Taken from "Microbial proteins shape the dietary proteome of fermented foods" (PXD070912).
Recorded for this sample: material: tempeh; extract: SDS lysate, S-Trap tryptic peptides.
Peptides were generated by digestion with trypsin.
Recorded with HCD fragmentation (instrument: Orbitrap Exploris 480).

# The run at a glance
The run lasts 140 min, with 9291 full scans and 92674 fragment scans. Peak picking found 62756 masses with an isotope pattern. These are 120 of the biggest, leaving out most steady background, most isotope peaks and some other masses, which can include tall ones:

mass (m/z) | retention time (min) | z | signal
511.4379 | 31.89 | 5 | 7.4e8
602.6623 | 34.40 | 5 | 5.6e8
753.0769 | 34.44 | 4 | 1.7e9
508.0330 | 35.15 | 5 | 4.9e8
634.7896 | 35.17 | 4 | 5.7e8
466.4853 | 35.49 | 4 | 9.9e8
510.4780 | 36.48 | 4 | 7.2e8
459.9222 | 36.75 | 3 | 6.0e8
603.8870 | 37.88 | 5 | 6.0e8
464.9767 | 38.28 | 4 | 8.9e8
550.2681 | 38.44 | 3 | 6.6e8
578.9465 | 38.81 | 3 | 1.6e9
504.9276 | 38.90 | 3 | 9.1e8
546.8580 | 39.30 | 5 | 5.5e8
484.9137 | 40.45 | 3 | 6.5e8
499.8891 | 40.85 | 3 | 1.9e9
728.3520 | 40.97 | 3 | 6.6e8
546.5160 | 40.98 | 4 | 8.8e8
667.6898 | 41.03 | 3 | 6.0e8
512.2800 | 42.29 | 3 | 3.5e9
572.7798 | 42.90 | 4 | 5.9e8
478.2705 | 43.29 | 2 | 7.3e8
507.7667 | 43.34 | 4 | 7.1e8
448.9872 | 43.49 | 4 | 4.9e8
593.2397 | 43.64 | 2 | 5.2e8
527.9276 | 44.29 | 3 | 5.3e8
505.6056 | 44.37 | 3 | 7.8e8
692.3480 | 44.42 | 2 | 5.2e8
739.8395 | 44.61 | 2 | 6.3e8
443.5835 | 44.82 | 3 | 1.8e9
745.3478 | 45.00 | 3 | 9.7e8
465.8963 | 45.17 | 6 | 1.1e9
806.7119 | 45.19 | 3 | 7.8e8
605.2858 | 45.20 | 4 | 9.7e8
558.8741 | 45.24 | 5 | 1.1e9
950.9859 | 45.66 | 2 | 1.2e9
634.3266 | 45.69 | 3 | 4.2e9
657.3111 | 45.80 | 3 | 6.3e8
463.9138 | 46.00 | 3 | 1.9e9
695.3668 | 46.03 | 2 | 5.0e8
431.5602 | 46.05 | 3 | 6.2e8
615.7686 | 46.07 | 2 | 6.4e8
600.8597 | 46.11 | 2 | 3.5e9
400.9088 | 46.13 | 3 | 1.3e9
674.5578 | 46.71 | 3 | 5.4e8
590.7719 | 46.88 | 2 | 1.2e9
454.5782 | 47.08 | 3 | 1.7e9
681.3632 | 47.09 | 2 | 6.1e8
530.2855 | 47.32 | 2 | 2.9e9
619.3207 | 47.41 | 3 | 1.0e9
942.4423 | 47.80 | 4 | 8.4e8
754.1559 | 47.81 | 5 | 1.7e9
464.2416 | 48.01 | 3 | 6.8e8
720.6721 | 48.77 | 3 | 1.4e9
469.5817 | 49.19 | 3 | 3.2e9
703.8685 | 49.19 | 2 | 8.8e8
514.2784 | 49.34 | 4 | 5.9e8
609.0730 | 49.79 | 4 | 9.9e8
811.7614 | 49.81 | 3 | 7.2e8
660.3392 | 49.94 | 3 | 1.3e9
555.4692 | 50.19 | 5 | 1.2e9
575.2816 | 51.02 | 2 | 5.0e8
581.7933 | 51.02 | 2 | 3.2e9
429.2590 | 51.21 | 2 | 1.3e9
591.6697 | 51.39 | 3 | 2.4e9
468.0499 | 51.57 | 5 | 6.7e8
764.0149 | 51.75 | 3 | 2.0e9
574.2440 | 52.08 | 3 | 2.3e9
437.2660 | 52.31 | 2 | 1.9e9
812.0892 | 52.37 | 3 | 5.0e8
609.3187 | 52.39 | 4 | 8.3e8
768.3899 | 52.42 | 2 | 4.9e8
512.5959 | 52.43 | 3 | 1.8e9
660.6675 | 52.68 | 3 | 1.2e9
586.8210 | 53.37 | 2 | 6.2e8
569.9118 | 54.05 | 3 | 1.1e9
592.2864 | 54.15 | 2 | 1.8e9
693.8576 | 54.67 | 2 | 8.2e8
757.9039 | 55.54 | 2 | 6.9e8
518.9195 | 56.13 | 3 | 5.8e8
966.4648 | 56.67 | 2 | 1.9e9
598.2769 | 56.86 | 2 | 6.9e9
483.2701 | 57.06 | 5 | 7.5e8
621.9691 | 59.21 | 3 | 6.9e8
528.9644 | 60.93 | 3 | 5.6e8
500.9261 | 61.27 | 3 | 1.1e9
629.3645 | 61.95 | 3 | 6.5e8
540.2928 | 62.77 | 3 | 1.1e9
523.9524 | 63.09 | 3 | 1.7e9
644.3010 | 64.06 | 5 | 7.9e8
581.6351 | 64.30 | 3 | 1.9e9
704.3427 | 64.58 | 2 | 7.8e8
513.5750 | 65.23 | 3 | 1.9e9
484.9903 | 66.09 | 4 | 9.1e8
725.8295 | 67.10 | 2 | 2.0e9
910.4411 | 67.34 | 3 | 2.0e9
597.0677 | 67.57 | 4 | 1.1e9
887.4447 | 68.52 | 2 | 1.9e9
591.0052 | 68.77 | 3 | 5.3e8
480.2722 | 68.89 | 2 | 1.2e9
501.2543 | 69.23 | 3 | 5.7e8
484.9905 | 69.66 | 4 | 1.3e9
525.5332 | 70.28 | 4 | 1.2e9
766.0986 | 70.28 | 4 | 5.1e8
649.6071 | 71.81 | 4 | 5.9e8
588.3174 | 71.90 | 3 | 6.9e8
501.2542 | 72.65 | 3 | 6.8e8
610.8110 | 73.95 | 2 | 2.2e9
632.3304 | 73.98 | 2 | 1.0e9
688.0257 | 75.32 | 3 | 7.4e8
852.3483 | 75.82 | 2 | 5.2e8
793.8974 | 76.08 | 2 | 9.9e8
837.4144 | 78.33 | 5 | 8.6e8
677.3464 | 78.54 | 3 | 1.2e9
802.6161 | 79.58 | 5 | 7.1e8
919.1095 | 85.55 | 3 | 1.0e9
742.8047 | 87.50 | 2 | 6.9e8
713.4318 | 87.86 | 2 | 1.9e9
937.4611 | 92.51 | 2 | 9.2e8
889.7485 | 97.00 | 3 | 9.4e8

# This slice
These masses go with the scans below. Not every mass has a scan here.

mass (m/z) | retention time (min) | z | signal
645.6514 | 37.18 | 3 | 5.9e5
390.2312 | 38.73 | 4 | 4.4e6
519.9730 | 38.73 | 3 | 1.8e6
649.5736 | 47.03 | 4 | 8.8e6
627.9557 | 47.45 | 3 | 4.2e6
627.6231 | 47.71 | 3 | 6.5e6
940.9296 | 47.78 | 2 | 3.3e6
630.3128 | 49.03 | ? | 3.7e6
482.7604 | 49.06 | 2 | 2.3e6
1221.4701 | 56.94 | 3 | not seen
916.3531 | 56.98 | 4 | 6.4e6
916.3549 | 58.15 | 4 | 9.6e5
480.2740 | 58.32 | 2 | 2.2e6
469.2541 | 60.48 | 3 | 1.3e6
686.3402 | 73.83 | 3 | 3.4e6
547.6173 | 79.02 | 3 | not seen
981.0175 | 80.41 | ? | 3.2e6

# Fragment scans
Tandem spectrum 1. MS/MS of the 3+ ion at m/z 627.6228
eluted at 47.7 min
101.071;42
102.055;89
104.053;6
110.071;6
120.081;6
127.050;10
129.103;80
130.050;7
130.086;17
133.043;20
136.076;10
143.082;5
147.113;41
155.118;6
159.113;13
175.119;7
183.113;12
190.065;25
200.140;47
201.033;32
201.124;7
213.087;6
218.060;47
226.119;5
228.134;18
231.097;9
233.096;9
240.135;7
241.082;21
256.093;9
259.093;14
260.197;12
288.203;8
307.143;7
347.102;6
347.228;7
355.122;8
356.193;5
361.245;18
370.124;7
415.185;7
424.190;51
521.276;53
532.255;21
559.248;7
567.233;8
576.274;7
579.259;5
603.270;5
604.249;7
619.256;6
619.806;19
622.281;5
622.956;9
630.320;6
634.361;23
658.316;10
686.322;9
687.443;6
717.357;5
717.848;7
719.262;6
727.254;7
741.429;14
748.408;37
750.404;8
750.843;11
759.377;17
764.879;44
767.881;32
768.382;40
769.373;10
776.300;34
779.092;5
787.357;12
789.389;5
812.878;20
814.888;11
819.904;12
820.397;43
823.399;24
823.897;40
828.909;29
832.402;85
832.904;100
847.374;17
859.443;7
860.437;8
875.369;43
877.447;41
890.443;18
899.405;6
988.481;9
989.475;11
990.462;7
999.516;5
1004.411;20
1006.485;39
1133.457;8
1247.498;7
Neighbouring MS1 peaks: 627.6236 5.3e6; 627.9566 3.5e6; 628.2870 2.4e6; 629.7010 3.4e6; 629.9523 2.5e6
Fragment ions: 147.11 [y1+], 260.20 [y2+], 361.25 [y3+], 521.28 [y4+], 634.36 [y5+], 748.41 [y6+], 877.45 [y7+], 1006.49 [y8+], 717.36 [y12++], 767.88 [y13++], 832.40 [y14++], 218.06 [b2+], 347.10 [b3+], 604.25 [b5+], 776.30 [b7+], 875.37 [b8+], 1004.41 [b9+], 1133.46 [b10+], 567.23 [b10++], 1247.50 [b11+], 129.10 [y1-H2O+], 130.09 [y1-NH3+], 859.44 [y7-H2O+], 988.48 [y8-H2O+], 823.40 [y14-H2O++], 823.90 [y14-NH3++], 190.07 [a2+], 847.37 [a8+], 415.19 [internal GVEE], 102.06 [immonium E], 133.04 [immonium C(cam)], 768.38 [y13++ 13C], 832.90 [y14++ 13C], 989.48 [y8-H2O+ 13C]
Interpretation: GC(+57.02)ETRN(+0.98)GVEENIC(+57.02)TLK
Certainty: probable
Competing matches: nothing close

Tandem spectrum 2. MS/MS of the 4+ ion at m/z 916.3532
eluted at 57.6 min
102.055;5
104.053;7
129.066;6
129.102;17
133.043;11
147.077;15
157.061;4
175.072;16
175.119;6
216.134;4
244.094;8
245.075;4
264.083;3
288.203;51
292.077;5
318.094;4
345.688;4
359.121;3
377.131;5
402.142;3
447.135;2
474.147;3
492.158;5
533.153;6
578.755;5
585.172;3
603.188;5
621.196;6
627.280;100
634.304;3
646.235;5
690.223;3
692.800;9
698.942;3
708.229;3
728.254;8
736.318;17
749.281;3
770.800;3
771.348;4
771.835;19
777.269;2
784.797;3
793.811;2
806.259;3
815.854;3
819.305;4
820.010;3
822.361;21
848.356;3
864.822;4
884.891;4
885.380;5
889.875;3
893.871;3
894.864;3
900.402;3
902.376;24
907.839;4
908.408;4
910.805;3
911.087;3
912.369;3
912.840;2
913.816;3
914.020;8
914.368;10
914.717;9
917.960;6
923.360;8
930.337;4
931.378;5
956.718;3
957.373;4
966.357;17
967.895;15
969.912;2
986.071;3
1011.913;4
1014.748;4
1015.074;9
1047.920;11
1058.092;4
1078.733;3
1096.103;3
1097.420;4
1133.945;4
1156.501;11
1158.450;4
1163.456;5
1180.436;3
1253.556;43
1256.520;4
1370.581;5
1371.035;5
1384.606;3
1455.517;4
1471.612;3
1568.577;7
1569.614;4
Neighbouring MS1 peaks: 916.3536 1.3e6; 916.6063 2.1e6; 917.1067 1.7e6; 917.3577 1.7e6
Fragment ions: 175.12 [y1+], 288.20 [y2+], 634.30 [y5+], 771.35 [y6+], 931.38 [y7+], 1156.50 [y9+], 578.76 [y9++], 1253.56 [y10+], 627.28 [y10++], 1384.61 [y11+], 692.80 [y11++], 1471.61 [y12+], 736.32 [y12++], 771.84 [y13++], 822.36 [y14++], 902.38 [y15++], 967.90 [y16++], 1047.92 [y17++], 698.94 [y17+++], 914.02 [y22+++], 956.72 [y23+++], 1014.75 [y25+++], 1096.10 [y27+++], 1163.46 [y29+++], 175.07 [b2+], 377.13 [b4+], 492.16 [b5+], 621.20 [b6+], 708.23 [b7+], 923.36 [b9+], 1180.44 [b11+], 1455.52 [b13+], 728.25 [b13++], 1568.58 [b14+], 784.80 [b14++], 864.82 [b15++], 930.34 [b16++], 914.37 [y7-NH3+], 893.87 [y15-NH3++], 157.06 [b2-H2O+], 244.09 [b3-H2O+], 359.12 [b4-H2O+], 474.15 [b5-H2O+], 603.19 [b6-H2O+], 690.22 [b7-H2O+], 147.08 [a2+], 216.13 [internal SK], 245.08 [internal DE], 264.08 [internal C(+57.02)M-CO], 292.08 [internal C(+57.02)M], 318.09 [internal SDD], 447.14 [internal SDDE], 533.15 [internal PC(+57.02)C(+57.02)D], 646.24 [internal PC(+57.02)C(+57.02)DL], 806.26 [internal PC(+57.02)C(+57.02)DLC(+57.02)], 102.06 [immonium E], 104.05 [immonium M], 133.04 [immonium C(cam)], 1015.07 [y25+++ 13C]
Interpretation: SSSDDESSKPC(+57.02)C(+57.02)DLC(+57.02)MC(+57.02)TASMPPQC(+57.02)HC(+57.02)ADIR
Certainty: secure
Competing matches: nothing close

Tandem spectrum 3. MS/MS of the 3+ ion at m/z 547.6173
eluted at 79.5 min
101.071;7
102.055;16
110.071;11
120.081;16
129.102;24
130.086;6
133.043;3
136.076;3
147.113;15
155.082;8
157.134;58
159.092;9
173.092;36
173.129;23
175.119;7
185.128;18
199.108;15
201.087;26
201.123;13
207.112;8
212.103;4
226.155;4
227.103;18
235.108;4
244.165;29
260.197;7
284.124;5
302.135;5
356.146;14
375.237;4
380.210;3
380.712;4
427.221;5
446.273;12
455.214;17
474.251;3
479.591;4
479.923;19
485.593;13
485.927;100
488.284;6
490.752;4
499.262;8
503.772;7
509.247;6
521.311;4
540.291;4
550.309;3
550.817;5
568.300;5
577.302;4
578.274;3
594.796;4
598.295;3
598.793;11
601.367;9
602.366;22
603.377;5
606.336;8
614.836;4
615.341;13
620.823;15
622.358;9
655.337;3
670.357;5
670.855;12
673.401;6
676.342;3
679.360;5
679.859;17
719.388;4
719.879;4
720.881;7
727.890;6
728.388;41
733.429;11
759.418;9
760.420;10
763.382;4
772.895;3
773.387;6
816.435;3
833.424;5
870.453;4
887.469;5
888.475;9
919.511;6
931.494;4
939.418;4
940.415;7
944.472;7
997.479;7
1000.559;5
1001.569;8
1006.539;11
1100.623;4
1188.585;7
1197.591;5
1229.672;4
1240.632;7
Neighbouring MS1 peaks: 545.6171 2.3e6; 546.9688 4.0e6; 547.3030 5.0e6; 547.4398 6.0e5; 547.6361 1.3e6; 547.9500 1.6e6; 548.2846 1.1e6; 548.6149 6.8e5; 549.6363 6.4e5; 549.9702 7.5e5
Fragment ions: no ion series assigned
Interpretation: none found

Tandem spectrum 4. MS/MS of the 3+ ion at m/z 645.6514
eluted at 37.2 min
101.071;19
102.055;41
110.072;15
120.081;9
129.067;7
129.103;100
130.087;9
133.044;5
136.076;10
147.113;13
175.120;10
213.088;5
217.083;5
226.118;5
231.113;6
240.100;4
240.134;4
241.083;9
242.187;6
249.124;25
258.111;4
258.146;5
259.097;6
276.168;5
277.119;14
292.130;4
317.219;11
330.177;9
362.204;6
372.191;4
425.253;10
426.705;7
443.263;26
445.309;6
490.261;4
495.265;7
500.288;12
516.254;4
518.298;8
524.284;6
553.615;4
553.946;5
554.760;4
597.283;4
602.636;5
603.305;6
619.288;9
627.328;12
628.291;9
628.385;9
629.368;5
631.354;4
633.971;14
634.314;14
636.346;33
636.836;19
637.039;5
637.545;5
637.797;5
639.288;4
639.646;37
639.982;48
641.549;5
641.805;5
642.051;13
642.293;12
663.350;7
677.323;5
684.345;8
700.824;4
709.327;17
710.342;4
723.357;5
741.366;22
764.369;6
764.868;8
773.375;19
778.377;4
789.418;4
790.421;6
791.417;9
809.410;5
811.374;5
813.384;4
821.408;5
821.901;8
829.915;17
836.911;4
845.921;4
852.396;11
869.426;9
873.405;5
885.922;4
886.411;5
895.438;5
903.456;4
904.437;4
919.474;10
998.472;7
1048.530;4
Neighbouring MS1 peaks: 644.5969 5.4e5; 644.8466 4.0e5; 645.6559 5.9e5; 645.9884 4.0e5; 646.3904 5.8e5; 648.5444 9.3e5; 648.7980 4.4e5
Fragment ions: 147.11 [y1+], 362.20 [y3+], 490.26 [y4+], 627.33 [y5+], 684.35 [y6+], 741.37 [y7+], 869.43 [y8+], 998.47 [y9+], 709.33 [y12++], 773.38 [y13++], 829.92 [y14++], 553.62 [y14+++], 903.46 [y15++], 602.64 [y15+++], 277.12 [b2+], 518.30 [b4+], 809.41 [b6+], 129.10 [y1-H2O+], 130.09 [y1-NH3+], 258.15 [y2-NH3+], 852.40 [y8-NH3+], 426.71 [y8-NH3++], 554.76 [y10-H2O++], 619.29 [y11-NH3++], 700.82 [y12-NH3++], 764.37 [y13-H2O++], 764.87 [y13-NH3++], 821.41 [y14-NH3++], 372.19 [b3-H2O+], 500.29 [b4-H2O+], 663.35 [b5-H2O+], 791.42 [b6-H2O+], 919.47 [b7-H2O+], 778.38 [b13-H2O++], 885.92 [b15-H2O++], 886.41 [b15-NH3++], 102.06 [a1+], 249.12 [a2+], 639.65 [parent-H2O+++], 639.98 [parent-NH3+++], 240.10 [internal QE-H2O], 242.19 [internal LK], 258.11 [internal QE], 292.13 [internal YQ], 101.07 [immonium Q], 110.07 [immonium H], 120.08 [immonium F], 136.08 [immonium Y], 553.95 [y14+++ 13C]
Interpretation: EFLKYQQEQGGHQSQK
Certainty: secure
Competing matches: nothing close

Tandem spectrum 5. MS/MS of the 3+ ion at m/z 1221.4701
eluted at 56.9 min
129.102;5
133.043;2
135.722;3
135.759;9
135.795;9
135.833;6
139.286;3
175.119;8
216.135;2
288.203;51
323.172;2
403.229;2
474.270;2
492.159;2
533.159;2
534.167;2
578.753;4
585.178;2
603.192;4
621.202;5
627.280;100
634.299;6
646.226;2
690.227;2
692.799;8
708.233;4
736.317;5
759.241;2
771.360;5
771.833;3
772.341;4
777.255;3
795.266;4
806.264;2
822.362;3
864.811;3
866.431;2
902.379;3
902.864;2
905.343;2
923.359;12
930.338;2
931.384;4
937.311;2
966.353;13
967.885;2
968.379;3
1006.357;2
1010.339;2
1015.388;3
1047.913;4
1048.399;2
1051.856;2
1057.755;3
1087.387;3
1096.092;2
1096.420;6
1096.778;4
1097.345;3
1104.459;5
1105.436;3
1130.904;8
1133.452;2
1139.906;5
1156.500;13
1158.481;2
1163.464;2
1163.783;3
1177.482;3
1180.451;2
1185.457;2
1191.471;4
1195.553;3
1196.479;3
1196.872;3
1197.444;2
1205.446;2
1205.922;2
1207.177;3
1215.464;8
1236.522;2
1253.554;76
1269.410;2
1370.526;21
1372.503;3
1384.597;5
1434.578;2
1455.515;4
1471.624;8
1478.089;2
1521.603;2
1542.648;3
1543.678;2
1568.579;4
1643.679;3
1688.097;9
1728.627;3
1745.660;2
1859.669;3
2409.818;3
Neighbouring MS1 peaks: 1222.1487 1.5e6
The same neutral mass as scan 2, at another charge. Recurring here: that scan's y11++, y12+, y12++, y13++, y14++, y15++, y16++ and y17++.
Fragment ions: 175.12 [y1+], 288.20 [y2+], 403.23 [y3+], 474.27 [y4+], 634.30 [y5+], 771.36 [y6+], 931.38 [y7+], 1156.50 [y9+], 578.75 [y9++], 1253.55 [y10+], 627.28 [y10++], 1384.60 [y11+], 692.80 [y11++], 1471.62 [y12+], 736.32 [y12++], 1542.65 [y13+], 771.83 [y13++], 822.36 [y14++], 902.38 [y15++], 967.89 [y16++], 1047.91 [y17++], 1104.46 [y18++], 1370.53 [y22++], 1434.58 [y23++], 1478.09 [y24++], 1521.60 [y25++], 492.16 [b5+], 621.20 [b6+], 708.23 [b7+], 795.27 [b8+], 923.36 [b9+], 1180.45 [b11+], 1455.52 [b13+], 1568.58 [b14+], 1728.63 [b15+], 864.81 [b15++], 1859.67 [b16+], 930.34 [b16++], 1010.34 [b17++], 1139.91 [b20++], 2409.82 [b21+], 1205.45 [b21++], 1688.10 [b29++], 1236.52 [y10-NH3+], 603.19 [b6-H2O+], 690.23 [b7-H2O+], 777.26 [b8-H2O+], 905.34 [b9-H2O+], 1051.86 [b18-H2O++], 1087.39 [b19-H2O++], 1130.90 [b20-H2O++], 1215.46 [parent-H2O+++], 216.14 [internal SK], 323.17 [internal PPQ], 806.26 [internal PC(+57.02)C(+57.02)DLC(+57.02)], 133.04 [immonium C(cam)], 772.34 [y13++ 13C], 968.38 [y16++ 13C]
Interpretation: SSSDDESSKPC(+57.02)C(+57.02)DLC(+57.02)MC(+57.02)TASMPPQC(+57.02)HC(+57.02)ADIR
Certainty: secure
Competing matches: nothing close

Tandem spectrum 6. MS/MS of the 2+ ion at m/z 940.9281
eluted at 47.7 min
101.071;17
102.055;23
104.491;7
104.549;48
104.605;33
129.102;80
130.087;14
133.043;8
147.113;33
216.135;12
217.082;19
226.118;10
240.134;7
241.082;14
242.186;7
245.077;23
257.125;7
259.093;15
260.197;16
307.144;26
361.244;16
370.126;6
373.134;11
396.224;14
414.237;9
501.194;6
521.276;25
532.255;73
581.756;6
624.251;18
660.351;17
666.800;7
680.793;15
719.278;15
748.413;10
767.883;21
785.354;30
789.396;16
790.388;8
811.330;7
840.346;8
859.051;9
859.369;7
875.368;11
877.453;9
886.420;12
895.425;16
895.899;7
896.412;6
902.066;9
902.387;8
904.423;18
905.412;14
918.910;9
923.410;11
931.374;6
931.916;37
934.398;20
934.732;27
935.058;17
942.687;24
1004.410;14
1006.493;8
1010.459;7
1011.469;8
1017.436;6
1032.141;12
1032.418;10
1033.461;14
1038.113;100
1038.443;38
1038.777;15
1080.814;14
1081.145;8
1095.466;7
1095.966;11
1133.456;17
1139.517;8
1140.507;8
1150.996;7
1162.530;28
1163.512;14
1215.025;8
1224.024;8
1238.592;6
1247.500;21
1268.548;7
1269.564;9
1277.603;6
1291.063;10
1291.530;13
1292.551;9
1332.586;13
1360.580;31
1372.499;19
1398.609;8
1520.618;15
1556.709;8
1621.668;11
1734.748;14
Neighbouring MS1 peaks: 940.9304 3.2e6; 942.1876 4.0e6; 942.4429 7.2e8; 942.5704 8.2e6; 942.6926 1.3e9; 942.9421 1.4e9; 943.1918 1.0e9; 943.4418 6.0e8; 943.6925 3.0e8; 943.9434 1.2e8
Same neutral mass as scan 1, in a different charge state and at about the same time. Shared peaks include scan 1's b11+, y1+, y2+, y3+, y4+, y7+, y8+ and y13++.
Fragment ions: 147.11 [y1+], 260.20 [y2+], 361.24 [y3+], 521.28 [y4+], 877.45 [y7+], 1006.49 [y8+], 1277.60 [y11+], 767.88 [y13++], 719.28 [b6+], 875.37 [b8+], 1004.41 [b9+], 1133.46 [b10+], 1247.50 [b11+], 624.25 [b11++], 1360.58 [b12+], 680.79 [b12++], 1520.62 [b13+], 1621.67 [b14+], 811.33 [b14++], 1734.75 [b15+], 129.10 [y1-H2O+], 130.09 [y1-NH3+], 242.19 [y2-H2O+], 859.37 [b15-NH3++], 1332.59 [a12+], 931.92 [parent-H2O++], 373.13 [internal EEN], 102.06 [immonium E], 133.04 [immonium C(cam)]
Interpretation: GC(+57.02)ETRN(+0.98)GVEENIC(+57.02)TLK
Certainty: secure
Competing matches: nothing close

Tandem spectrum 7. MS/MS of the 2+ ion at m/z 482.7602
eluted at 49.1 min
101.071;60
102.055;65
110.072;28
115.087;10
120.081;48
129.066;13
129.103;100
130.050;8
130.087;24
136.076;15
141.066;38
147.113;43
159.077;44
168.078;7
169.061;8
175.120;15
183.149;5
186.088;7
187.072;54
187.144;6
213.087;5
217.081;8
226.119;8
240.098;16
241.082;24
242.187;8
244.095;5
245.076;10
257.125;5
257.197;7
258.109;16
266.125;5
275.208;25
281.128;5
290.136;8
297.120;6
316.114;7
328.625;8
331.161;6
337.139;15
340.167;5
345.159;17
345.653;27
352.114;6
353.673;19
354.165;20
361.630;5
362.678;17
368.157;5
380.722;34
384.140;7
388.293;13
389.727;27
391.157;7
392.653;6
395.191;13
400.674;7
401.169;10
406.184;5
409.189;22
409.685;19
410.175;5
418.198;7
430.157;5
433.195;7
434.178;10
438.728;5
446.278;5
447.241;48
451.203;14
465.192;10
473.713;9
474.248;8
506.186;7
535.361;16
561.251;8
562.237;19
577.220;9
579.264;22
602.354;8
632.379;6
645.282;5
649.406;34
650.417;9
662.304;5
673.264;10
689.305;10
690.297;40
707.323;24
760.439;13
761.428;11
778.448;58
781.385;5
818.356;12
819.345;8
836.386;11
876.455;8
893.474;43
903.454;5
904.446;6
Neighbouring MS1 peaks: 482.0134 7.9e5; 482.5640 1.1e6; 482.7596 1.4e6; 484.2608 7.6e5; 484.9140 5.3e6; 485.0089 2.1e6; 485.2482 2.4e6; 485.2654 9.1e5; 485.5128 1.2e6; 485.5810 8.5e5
Fragment ions: 147.11 [y1+], 275.21 [y2+], 388.29 [y3+], 535.36 [y4+], 649.41 [y5+], 778.45 [y6+], 389.73 [y6++], 893.47 [y7+], 447.24 [y7++], 187.07 [b2+], 316.11 [b3+], 430.16 [b4+], 129.10 [y1-H2O+], 130.09 [y1-NH3+], 257.20 [y2-H2O+], 632.38 [y5-NH3+], 760.44 [y6-H2O+], 761.43 [y6-NH3+], 380.72 [y6-H2O++], 876.46 [y7-NH3+], 438.73 [y7-NH3++], 169.06 [b2-H2O+], 159.08 [a2+], 474.25 [parent-NH3++], 506.19 [internal DENF], 102.06 [immonium E], 120.08 [immonium F]
Interpretation: ADENFIKK
Certainty: secure
Competing matches: nothing close

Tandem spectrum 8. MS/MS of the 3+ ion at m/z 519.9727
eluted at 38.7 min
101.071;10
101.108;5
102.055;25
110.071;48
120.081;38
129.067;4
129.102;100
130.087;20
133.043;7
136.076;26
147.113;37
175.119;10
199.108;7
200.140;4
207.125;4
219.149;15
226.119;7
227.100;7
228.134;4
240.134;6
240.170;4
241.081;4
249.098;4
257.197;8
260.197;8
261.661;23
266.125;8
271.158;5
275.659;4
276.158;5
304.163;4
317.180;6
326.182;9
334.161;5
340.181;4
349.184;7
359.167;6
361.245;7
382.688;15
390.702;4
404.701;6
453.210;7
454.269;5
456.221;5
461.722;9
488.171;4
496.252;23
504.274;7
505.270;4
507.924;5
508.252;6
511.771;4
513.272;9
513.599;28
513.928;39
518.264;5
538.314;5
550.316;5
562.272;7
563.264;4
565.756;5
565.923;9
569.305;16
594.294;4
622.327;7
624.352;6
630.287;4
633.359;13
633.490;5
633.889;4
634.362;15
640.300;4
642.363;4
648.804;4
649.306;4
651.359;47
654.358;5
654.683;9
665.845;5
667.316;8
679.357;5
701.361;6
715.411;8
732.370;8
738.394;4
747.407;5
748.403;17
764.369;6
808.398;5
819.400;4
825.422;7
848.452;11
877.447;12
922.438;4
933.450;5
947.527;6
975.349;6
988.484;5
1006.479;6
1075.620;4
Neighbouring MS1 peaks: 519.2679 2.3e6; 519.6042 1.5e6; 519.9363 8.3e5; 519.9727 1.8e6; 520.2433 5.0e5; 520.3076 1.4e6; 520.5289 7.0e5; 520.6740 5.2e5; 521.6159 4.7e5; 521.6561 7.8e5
Fragment ions: 147.11 [y1+], 276.16 [y2+], 633.36 [y5+], 317.18 [y5++], 747.41 [y6+], 848.45 [y7+], 947.53 [y8+], 1075.62 [y9+], 538.31 [y9++], 651.36 [y11++], 715.41 [y12++], 257.20 [b2+], 129.10 [b2++], 130.09 [y1-NH3+], 642.36 [y11-H2O++], 240.17 [b2-NH3+], 454.27 [b8-H2O++], 101.11 [a1+], 102.06 [immonium E], 120.08 [immonium F]
Interpretation: KKPEKVTNPLFEK
Certainty: secure
Competing matches: nothing close

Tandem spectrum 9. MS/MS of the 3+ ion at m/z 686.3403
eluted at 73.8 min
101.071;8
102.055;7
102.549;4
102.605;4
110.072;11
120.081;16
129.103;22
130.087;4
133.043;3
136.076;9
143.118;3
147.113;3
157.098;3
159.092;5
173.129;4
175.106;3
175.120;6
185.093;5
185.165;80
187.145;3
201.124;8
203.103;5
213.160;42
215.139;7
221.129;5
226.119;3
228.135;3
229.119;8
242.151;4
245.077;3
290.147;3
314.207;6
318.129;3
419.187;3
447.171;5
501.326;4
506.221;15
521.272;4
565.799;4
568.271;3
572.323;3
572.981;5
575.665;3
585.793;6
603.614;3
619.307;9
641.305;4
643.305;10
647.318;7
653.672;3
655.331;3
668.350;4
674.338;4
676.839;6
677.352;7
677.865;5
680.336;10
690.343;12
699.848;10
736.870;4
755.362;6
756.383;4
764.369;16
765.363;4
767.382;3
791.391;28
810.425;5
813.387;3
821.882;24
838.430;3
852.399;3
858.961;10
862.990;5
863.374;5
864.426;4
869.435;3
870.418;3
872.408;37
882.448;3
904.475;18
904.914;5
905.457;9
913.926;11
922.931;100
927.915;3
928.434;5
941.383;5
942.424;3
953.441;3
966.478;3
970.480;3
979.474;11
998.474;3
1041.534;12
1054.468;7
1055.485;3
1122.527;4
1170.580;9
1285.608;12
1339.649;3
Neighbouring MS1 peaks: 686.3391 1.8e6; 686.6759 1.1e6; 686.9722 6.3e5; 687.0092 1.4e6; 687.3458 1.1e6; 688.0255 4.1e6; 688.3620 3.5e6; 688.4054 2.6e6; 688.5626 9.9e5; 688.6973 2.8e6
Fragment ions: 290.15 [y2+], 419.19 [y3+], 506.22 [y4+], 619.31 [y5+], 690.34 [y6+], 791.39 [y7+], 904.48 [y8+], 1041.53 [y9+], 521.27 [y9++], 1170.58 [y10+], 585.79 [y10++], 1285.61 [y11+], 643.31 [y11++], 699.85 [y12++], 764.37 [y13++], 821.88 [y14++], 872.41 [y15++], 922.93 [y16++], 979.47 [y17++], 213.16 [b2+], 314.21 [b3+], 755.36 [y13-H2O++], 913.93 [y16-H2O++], 869.44 [b8-H2O+], 998.47 [b9-H2O+], 568.27 [b10-H2O++], 185.17 [a2+], 680.34 [parent-H2O+++], 173.13 [internal IS-CO], 185.09 [internal TT-H2O], 187.15 [internal LT-CO], 201.12 [internal IS], 203.10 [internal TT], 215.14 [internal LT], 229.12 [internal ID], 245.08 [internal DE], 318.13 [internal TTD], 447.17 [internal TTDE], 102.06 [immonium E], 110.07 [immonium H]
Interpretation: VLTTDEIDEHLTAISERD
Certainty: secure
Competing matches: nothing close

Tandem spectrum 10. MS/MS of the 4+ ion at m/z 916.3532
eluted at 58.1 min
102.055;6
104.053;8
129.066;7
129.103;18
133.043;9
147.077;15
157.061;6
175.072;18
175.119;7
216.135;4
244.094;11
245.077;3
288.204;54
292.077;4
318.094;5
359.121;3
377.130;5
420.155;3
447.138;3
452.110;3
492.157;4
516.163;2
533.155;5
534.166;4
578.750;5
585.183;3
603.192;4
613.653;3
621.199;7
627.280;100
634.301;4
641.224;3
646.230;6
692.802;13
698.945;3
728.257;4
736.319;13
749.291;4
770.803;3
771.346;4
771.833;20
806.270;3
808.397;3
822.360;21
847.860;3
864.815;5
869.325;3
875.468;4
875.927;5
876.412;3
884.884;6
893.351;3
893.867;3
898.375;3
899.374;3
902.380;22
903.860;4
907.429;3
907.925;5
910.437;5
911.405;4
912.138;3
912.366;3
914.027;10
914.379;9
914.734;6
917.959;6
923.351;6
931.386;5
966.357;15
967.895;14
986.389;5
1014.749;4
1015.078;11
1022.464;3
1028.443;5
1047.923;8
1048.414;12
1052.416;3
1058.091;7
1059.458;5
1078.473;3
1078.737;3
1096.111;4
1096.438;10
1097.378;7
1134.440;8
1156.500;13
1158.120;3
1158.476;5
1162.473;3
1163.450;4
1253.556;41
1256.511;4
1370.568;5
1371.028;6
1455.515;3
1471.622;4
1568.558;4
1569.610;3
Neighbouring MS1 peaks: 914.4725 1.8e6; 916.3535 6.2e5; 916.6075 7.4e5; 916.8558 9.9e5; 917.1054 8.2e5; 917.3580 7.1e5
Same precursor as scan 2. Recurring here: scan 2's y14++, y15++, y16++, y17++, y17+++, y22+++, y25+++ and y27+++.
Fragment ions: 175.12 [y1+], 288.20 [y2+], 634.30 [y5+], 771.35 [y6+], 931.39 [y7+], 1059.46 [y8+], 1156.50 [y9+], 578.75 [y9++], 1253.56 [y10+], 627.28 [y10++], 692.80 [y11++], 1471.62 [y12+], 736.32 [y12++], 771.83 [y13++], 822.36 [y14++], 902.38 [y15++], 967.90 [y16++], 1047.92 [y17++], 698.95 [y17+++], 914.03 [y22+++], 1014.75 [y25+++], 1096.11 [y27+++], 1134.44 [y28+++], 175.07 [b2+], 377.13 [b4+], 492.16 [b5+], 621.20 [b6+], 923.35 [b9+], 1455.52 [b13+], 728.26 [b13++], 1568.56 [b14+], 864.82 [b15++], 1163.45 [b30+++], 893.35 [y15-H2O++], 893.87 [y15-NH3++], 157.06 [b2-H2O+], 244.09 [b3-H2O+], 359.12 [b4-H2O+], 603.19 [b6-H2O+], 147.08 [a2+], 216.14 [internal SK], 245.08 [internal DE], 292.08 [internal C(+57.02)M], 318.09 [internal SDD], 420.16 [internal C(+57.02)TAS], 447.14 [internal SDDE], 452.11 [internal C(+57.02)MC(+57.02)], 646.23 [internal PC(+57.02)C(+57.02)DL], 806.27 [internal PC(+57.02)C(+57.02)DLC(+57.02)], 102.06 [immonium E], 104.05 [immonium M], 133.04 [immonium C(cam)], 1015.08 [y25+++ 13C], 1096.44 [y27+++ 13C]
Interpretation: SSSDDESSKPC(+57.02)C(+57.02)DLC(+57.02)MC(+57.02)TASMPPQC(+57.02)HC(+57.02)ADIR
Certainty: secure
Competing matches: nothing close

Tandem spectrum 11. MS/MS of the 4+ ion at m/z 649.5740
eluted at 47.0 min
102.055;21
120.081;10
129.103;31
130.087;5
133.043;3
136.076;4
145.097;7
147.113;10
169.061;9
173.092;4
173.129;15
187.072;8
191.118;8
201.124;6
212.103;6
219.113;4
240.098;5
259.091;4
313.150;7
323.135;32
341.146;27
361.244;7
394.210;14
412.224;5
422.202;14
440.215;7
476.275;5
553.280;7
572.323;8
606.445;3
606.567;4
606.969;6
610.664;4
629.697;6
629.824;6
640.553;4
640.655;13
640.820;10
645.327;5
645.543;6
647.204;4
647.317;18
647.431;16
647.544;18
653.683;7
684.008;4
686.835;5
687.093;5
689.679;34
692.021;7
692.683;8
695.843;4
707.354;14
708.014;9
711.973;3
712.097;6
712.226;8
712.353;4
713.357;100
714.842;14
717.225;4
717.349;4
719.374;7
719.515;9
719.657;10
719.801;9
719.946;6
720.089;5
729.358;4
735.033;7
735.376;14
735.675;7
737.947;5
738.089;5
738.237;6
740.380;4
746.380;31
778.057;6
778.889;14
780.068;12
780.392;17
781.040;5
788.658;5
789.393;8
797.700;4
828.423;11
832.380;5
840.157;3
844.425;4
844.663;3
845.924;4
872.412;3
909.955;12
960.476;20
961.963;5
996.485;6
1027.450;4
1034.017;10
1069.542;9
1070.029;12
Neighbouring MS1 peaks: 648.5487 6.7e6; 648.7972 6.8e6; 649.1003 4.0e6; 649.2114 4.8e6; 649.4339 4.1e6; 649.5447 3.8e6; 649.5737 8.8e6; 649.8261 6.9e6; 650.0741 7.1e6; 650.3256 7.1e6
Fragment ions: 147.11 [y1+], 361.24 [y3+], 476.28 [y4+], 553.28 [y9++], 714.84 [y12++], 778.89 [y13++], 828.42 [y14++], 909.96 [y15++], 606.97 [y15+++], 960.48 [y16++], 640.66 [y16+++], 1034.02 [y17++], 689.68 [y17+++], 1069.54 [y18++], 713.36 [y18+++], 746.38 [y19+++], 780.07 [y20+++], 187.07 [b2+], 129.10 [y1-H2O+], 130.09 [y1-NH3+], 169.06 [b2-H2O+], 240.10 [b3-H2O+], 341.15 [b4-H2O+], 440.22 [b5-H2O+], 102.06 [a1+], 145.10 [internal AT-CO], 173.09 [internal AT], 173.13 [internal TV-CO], 191.12 [internal AF-CO], 201.12 [internal TV], 219.11 [internal AF], 120.08 [immonium F], 136.08 [immonium Y]
Interpretation: EGATVAFTYVKGHEDRDKDDTLK
Certainty: secure
Competing matches: nothing close

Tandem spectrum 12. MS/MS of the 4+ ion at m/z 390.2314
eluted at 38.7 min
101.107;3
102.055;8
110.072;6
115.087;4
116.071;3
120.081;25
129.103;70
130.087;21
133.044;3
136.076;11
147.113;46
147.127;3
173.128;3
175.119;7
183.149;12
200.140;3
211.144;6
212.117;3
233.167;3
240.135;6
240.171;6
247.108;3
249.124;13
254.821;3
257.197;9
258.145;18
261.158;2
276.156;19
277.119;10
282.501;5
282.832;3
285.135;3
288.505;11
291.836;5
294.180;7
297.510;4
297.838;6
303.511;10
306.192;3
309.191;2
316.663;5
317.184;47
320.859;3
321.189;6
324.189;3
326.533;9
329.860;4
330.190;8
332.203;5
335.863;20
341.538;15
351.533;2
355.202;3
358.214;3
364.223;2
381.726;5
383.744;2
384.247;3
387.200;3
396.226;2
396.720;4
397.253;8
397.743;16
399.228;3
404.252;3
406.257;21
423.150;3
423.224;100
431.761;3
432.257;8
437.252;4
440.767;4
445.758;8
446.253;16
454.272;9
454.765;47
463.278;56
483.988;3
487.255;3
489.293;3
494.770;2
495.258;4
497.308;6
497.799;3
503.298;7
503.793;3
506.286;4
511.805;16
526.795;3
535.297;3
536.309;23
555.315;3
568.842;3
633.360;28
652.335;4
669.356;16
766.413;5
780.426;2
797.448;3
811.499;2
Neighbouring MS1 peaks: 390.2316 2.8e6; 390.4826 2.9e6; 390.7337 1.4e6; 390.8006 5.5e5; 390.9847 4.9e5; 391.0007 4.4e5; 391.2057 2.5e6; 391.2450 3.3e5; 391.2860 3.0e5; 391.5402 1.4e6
The same neutral mass as scan 8, at another charge and at about the same time. Shared peaks include that scan's b2+, b2++, y1+, y2+, y5+ and y5++.
Fragment ions: 147.11 [y1+], 276.16 [y2+], 423.22 [y3+], 212.12 [y3++], 536.31 [y4+], 633.36 [y5+], 317.18 [y5++], 257.20 [b2+], 129.10 [b2++], 306.19 [b5++], 811.50 [b7+], 406.26 [b7++], 463.28 [b8++], 309.19 [b8+++], 511.81 [b9++], 341.54 [b9+++], 130.09 [y1-NH3+], 258.15 [y2-H2O+], 240.17 [b2-NH3+], 397.25 [b7-H2O++], 397.74 [b7-NH3++], 454.27 [b8-H2O++], 454.77 [b8-NH3++], 503.30 [b9-NH3++], 101.11 [a1+], 183.15 [internal PL-CO], 211.14 [internal PL], 233.17 [internal LF-CO], 249.12 [internal FE-CO], 261.16 [internal LF], 277.12 [internal FE], 358.21 [internal PLF], 487.26 [internal PLFE], 555.32 [internal PEKVT], 669.36 [internal PEKVTN], 102.06 [immonium E], 120.08 [immonium F]
Interpretation: KKPEKVTNPLFEK
Certainty: secure
Competing matches: nothing close

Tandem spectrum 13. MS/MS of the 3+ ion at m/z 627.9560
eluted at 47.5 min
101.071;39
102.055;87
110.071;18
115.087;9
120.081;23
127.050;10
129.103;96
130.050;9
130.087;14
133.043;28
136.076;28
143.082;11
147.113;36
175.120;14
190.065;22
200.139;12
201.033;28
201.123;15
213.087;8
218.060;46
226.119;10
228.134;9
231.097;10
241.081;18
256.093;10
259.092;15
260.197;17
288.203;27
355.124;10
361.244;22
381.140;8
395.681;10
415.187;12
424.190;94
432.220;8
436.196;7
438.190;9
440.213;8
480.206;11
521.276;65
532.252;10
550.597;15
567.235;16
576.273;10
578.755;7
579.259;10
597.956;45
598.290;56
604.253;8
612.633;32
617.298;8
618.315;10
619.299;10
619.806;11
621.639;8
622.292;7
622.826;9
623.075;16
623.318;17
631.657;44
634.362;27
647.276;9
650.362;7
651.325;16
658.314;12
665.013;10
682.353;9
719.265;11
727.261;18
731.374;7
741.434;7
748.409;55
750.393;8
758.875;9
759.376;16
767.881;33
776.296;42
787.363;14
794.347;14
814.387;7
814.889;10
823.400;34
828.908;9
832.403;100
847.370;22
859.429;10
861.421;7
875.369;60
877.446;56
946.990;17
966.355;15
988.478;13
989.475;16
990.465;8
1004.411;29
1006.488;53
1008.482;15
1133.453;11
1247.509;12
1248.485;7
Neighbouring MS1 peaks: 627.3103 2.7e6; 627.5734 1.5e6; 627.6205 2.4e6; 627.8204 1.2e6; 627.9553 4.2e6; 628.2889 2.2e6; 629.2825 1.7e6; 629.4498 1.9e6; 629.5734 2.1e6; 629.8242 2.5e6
Fragment ions: 147.11 [y1+], 260.20 [y2+], 361.24 [y3+], 521.28 [y4+], 634.36 [y5+], 748.41 [y6+], 877.45 [y7+], 1006.49 [y8+], 767.88 [y13++], 832.40 [y14++], 218.06 [b2+], 604.25 [b5+], 776.30 [b7+], 875.37 [b8+], 438.19 [b8++], 1004.41 [b9+], 1133.45 [b10+], 567.24 [b10++], 1247.51 [b11+], 129.10 [y1-H2O+], 130.09 [y1-NH3+], 731.37 [y6-NH3+], 859.43 [y7-H2O+], 988.48 [y8-H2O+], 758.88 [y13-H2O++], 759.38 [y13-NH3++], 823.40 [y14-H2O++], 190.07 [a2+], 847.37 [a8+], 200.14 [internal NI-CO], 213.09 [internal ET-H2O], 228.13 [internal NI], 231.10 [internal ET], 241.08 [internal EE-H2O], 259.09 [internal EE], 415.19 [internal GVEE], 102.06 [immonium E], 133.04 [immonium C(cam)], 989.48 [y8-H2O+ 13C]
Interpretation: GC(+57.02)ETRN(+0.98)GVEENIC(+57.02)TLK at M+1
Certainty: probable
Competing matches: nothing close

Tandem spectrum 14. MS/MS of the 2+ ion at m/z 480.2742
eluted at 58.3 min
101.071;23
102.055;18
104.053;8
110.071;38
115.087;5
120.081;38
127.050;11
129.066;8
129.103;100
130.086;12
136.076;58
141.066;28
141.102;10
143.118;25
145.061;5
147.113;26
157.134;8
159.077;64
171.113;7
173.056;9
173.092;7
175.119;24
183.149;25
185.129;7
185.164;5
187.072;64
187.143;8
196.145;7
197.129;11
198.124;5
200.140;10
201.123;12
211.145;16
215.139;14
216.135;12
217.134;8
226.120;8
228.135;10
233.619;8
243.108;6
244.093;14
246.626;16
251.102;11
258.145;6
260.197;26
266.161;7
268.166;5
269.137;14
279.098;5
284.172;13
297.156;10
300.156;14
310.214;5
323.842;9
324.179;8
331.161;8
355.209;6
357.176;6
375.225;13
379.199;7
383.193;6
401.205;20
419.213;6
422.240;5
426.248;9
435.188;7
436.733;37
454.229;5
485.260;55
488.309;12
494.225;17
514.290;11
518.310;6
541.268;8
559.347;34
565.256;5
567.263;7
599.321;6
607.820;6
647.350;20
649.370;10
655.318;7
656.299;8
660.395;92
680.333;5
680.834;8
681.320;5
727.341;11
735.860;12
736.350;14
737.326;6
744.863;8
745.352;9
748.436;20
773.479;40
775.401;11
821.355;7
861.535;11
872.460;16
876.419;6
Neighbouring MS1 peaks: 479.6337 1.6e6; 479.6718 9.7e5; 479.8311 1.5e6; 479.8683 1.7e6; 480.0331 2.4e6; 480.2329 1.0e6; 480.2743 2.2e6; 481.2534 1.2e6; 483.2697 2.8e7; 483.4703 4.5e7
Fragment ions: 147.11 [y1+], 260.20 [y2+], 375.23 [y3+], 488.31 [y4+], 559.35 [y5+], 660.40 [y6+], 773.48 [y7+], 187.07 [b2+], 300.16 [b3+], 401.21 [b4+], 129.10 [y1-H2O+], 130.09 [y1-NH3+], 383.19 [b4-H2O+], 454.23 [b5-H2O+], 159.08 [a2+], 102.06 [immonium E]
Interpretation: GEITAIDIK
Certainty: secure
Competing matches: nothing close

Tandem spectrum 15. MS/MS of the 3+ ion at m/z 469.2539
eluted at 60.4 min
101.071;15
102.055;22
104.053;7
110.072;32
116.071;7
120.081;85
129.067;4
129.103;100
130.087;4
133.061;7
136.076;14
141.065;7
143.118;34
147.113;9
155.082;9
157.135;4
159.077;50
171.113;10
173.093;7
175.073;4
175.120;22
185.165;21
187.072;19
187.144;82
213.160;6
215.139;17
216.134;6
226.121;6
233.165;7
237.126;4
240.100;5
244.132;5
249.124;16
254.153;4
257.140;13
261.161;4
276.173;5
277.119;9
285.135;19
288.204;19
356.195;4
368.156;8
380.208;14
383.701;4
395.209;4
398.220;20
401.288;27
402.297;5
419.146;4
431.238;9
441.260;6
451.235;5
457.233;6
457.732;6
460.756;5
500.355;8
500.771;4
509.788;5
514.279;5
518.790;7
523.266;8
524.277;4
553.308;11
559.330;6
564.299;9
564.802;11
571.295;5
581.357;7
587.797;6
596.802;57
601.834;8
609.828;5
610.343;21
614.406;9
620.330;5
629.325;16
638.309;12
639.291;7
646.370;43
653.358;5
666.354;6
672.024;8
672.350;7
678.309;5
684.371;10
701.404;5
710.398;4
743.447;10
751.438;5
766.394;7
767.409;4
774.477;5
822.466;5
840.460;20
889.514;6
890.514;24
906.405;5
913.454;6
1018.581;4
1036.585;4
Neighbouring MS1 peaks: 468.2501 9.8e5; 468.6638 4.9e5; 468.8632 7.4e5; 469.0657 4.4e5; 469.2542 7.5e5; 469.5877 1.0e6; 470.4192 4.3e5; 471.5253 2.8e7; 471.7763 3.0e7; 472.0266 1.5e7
Fragment ions: 175.12 [y1+], 288.20 [y2+], 401.29 [y3+], 500.36 [y4+], 614.41 [y5+], 743.45 [y6+], 890.51 [y7+], 610.34 [y10++], 187.07 [b2+], 906.41 [b8+], 601.83 [y10-NH3++], 159.08 [a2+], 102.06 [immonium E], 120.08 [immonium F]
Interpretation: DANSKFENVILR
Certainty: secure
Competing matches: nothing close

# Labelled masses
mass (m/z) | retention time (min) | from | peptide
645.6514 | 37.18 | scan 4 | EFLKYQQEQGGHQSQK
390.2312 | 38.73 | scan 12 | KKPEKVTNPLFEK
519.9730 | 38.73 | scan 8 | KKPEKVTNPLFEK
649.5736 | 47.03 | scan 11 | EGATVAFTYVKGHEDRDKDDTLK
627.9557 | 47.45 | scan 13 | GC(+57.02)ETRN(+0.98)GVEENIC(+57.02)TLK at M+1
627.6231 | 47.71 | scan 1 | GC(+57.02)ETRN(+0.98)GVEENIC(+57.02)TLK
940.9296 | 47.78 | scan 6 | GC(+57.02)ETRN(+0.98)GVEENIC(+57.02)TLK
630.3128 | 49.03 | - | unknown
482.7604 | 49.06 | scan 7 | ADENFIKK
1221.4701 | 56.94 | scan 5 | SSSDDESSKPC(+57.02)C(+57.02)DLC(+57.02)MC(+57.02)TASMPPQC(+57.02)HC(+57.02)ADIR
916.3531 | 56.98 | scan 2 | SSSDDESSKPC(+57.02)C(+57.02)DLC(+57.02)MC(+57.02)TASMPPQC(+57.02)HC(+57.02)ADIR
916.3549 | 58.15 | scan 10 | SSSDDESSKPC(+57.02)C(+57.02)DLC(+57.02)MC(+57.02)TASMPPQC(+57.02)HC(+57.02)ADIR
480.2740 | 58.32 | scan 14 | GEITAIDIK
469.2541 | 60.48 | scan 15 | DANSKFENVILR
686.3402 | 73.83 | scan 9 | VLTTDEIDEHLTAISERD
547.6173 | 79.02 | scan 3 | unknown
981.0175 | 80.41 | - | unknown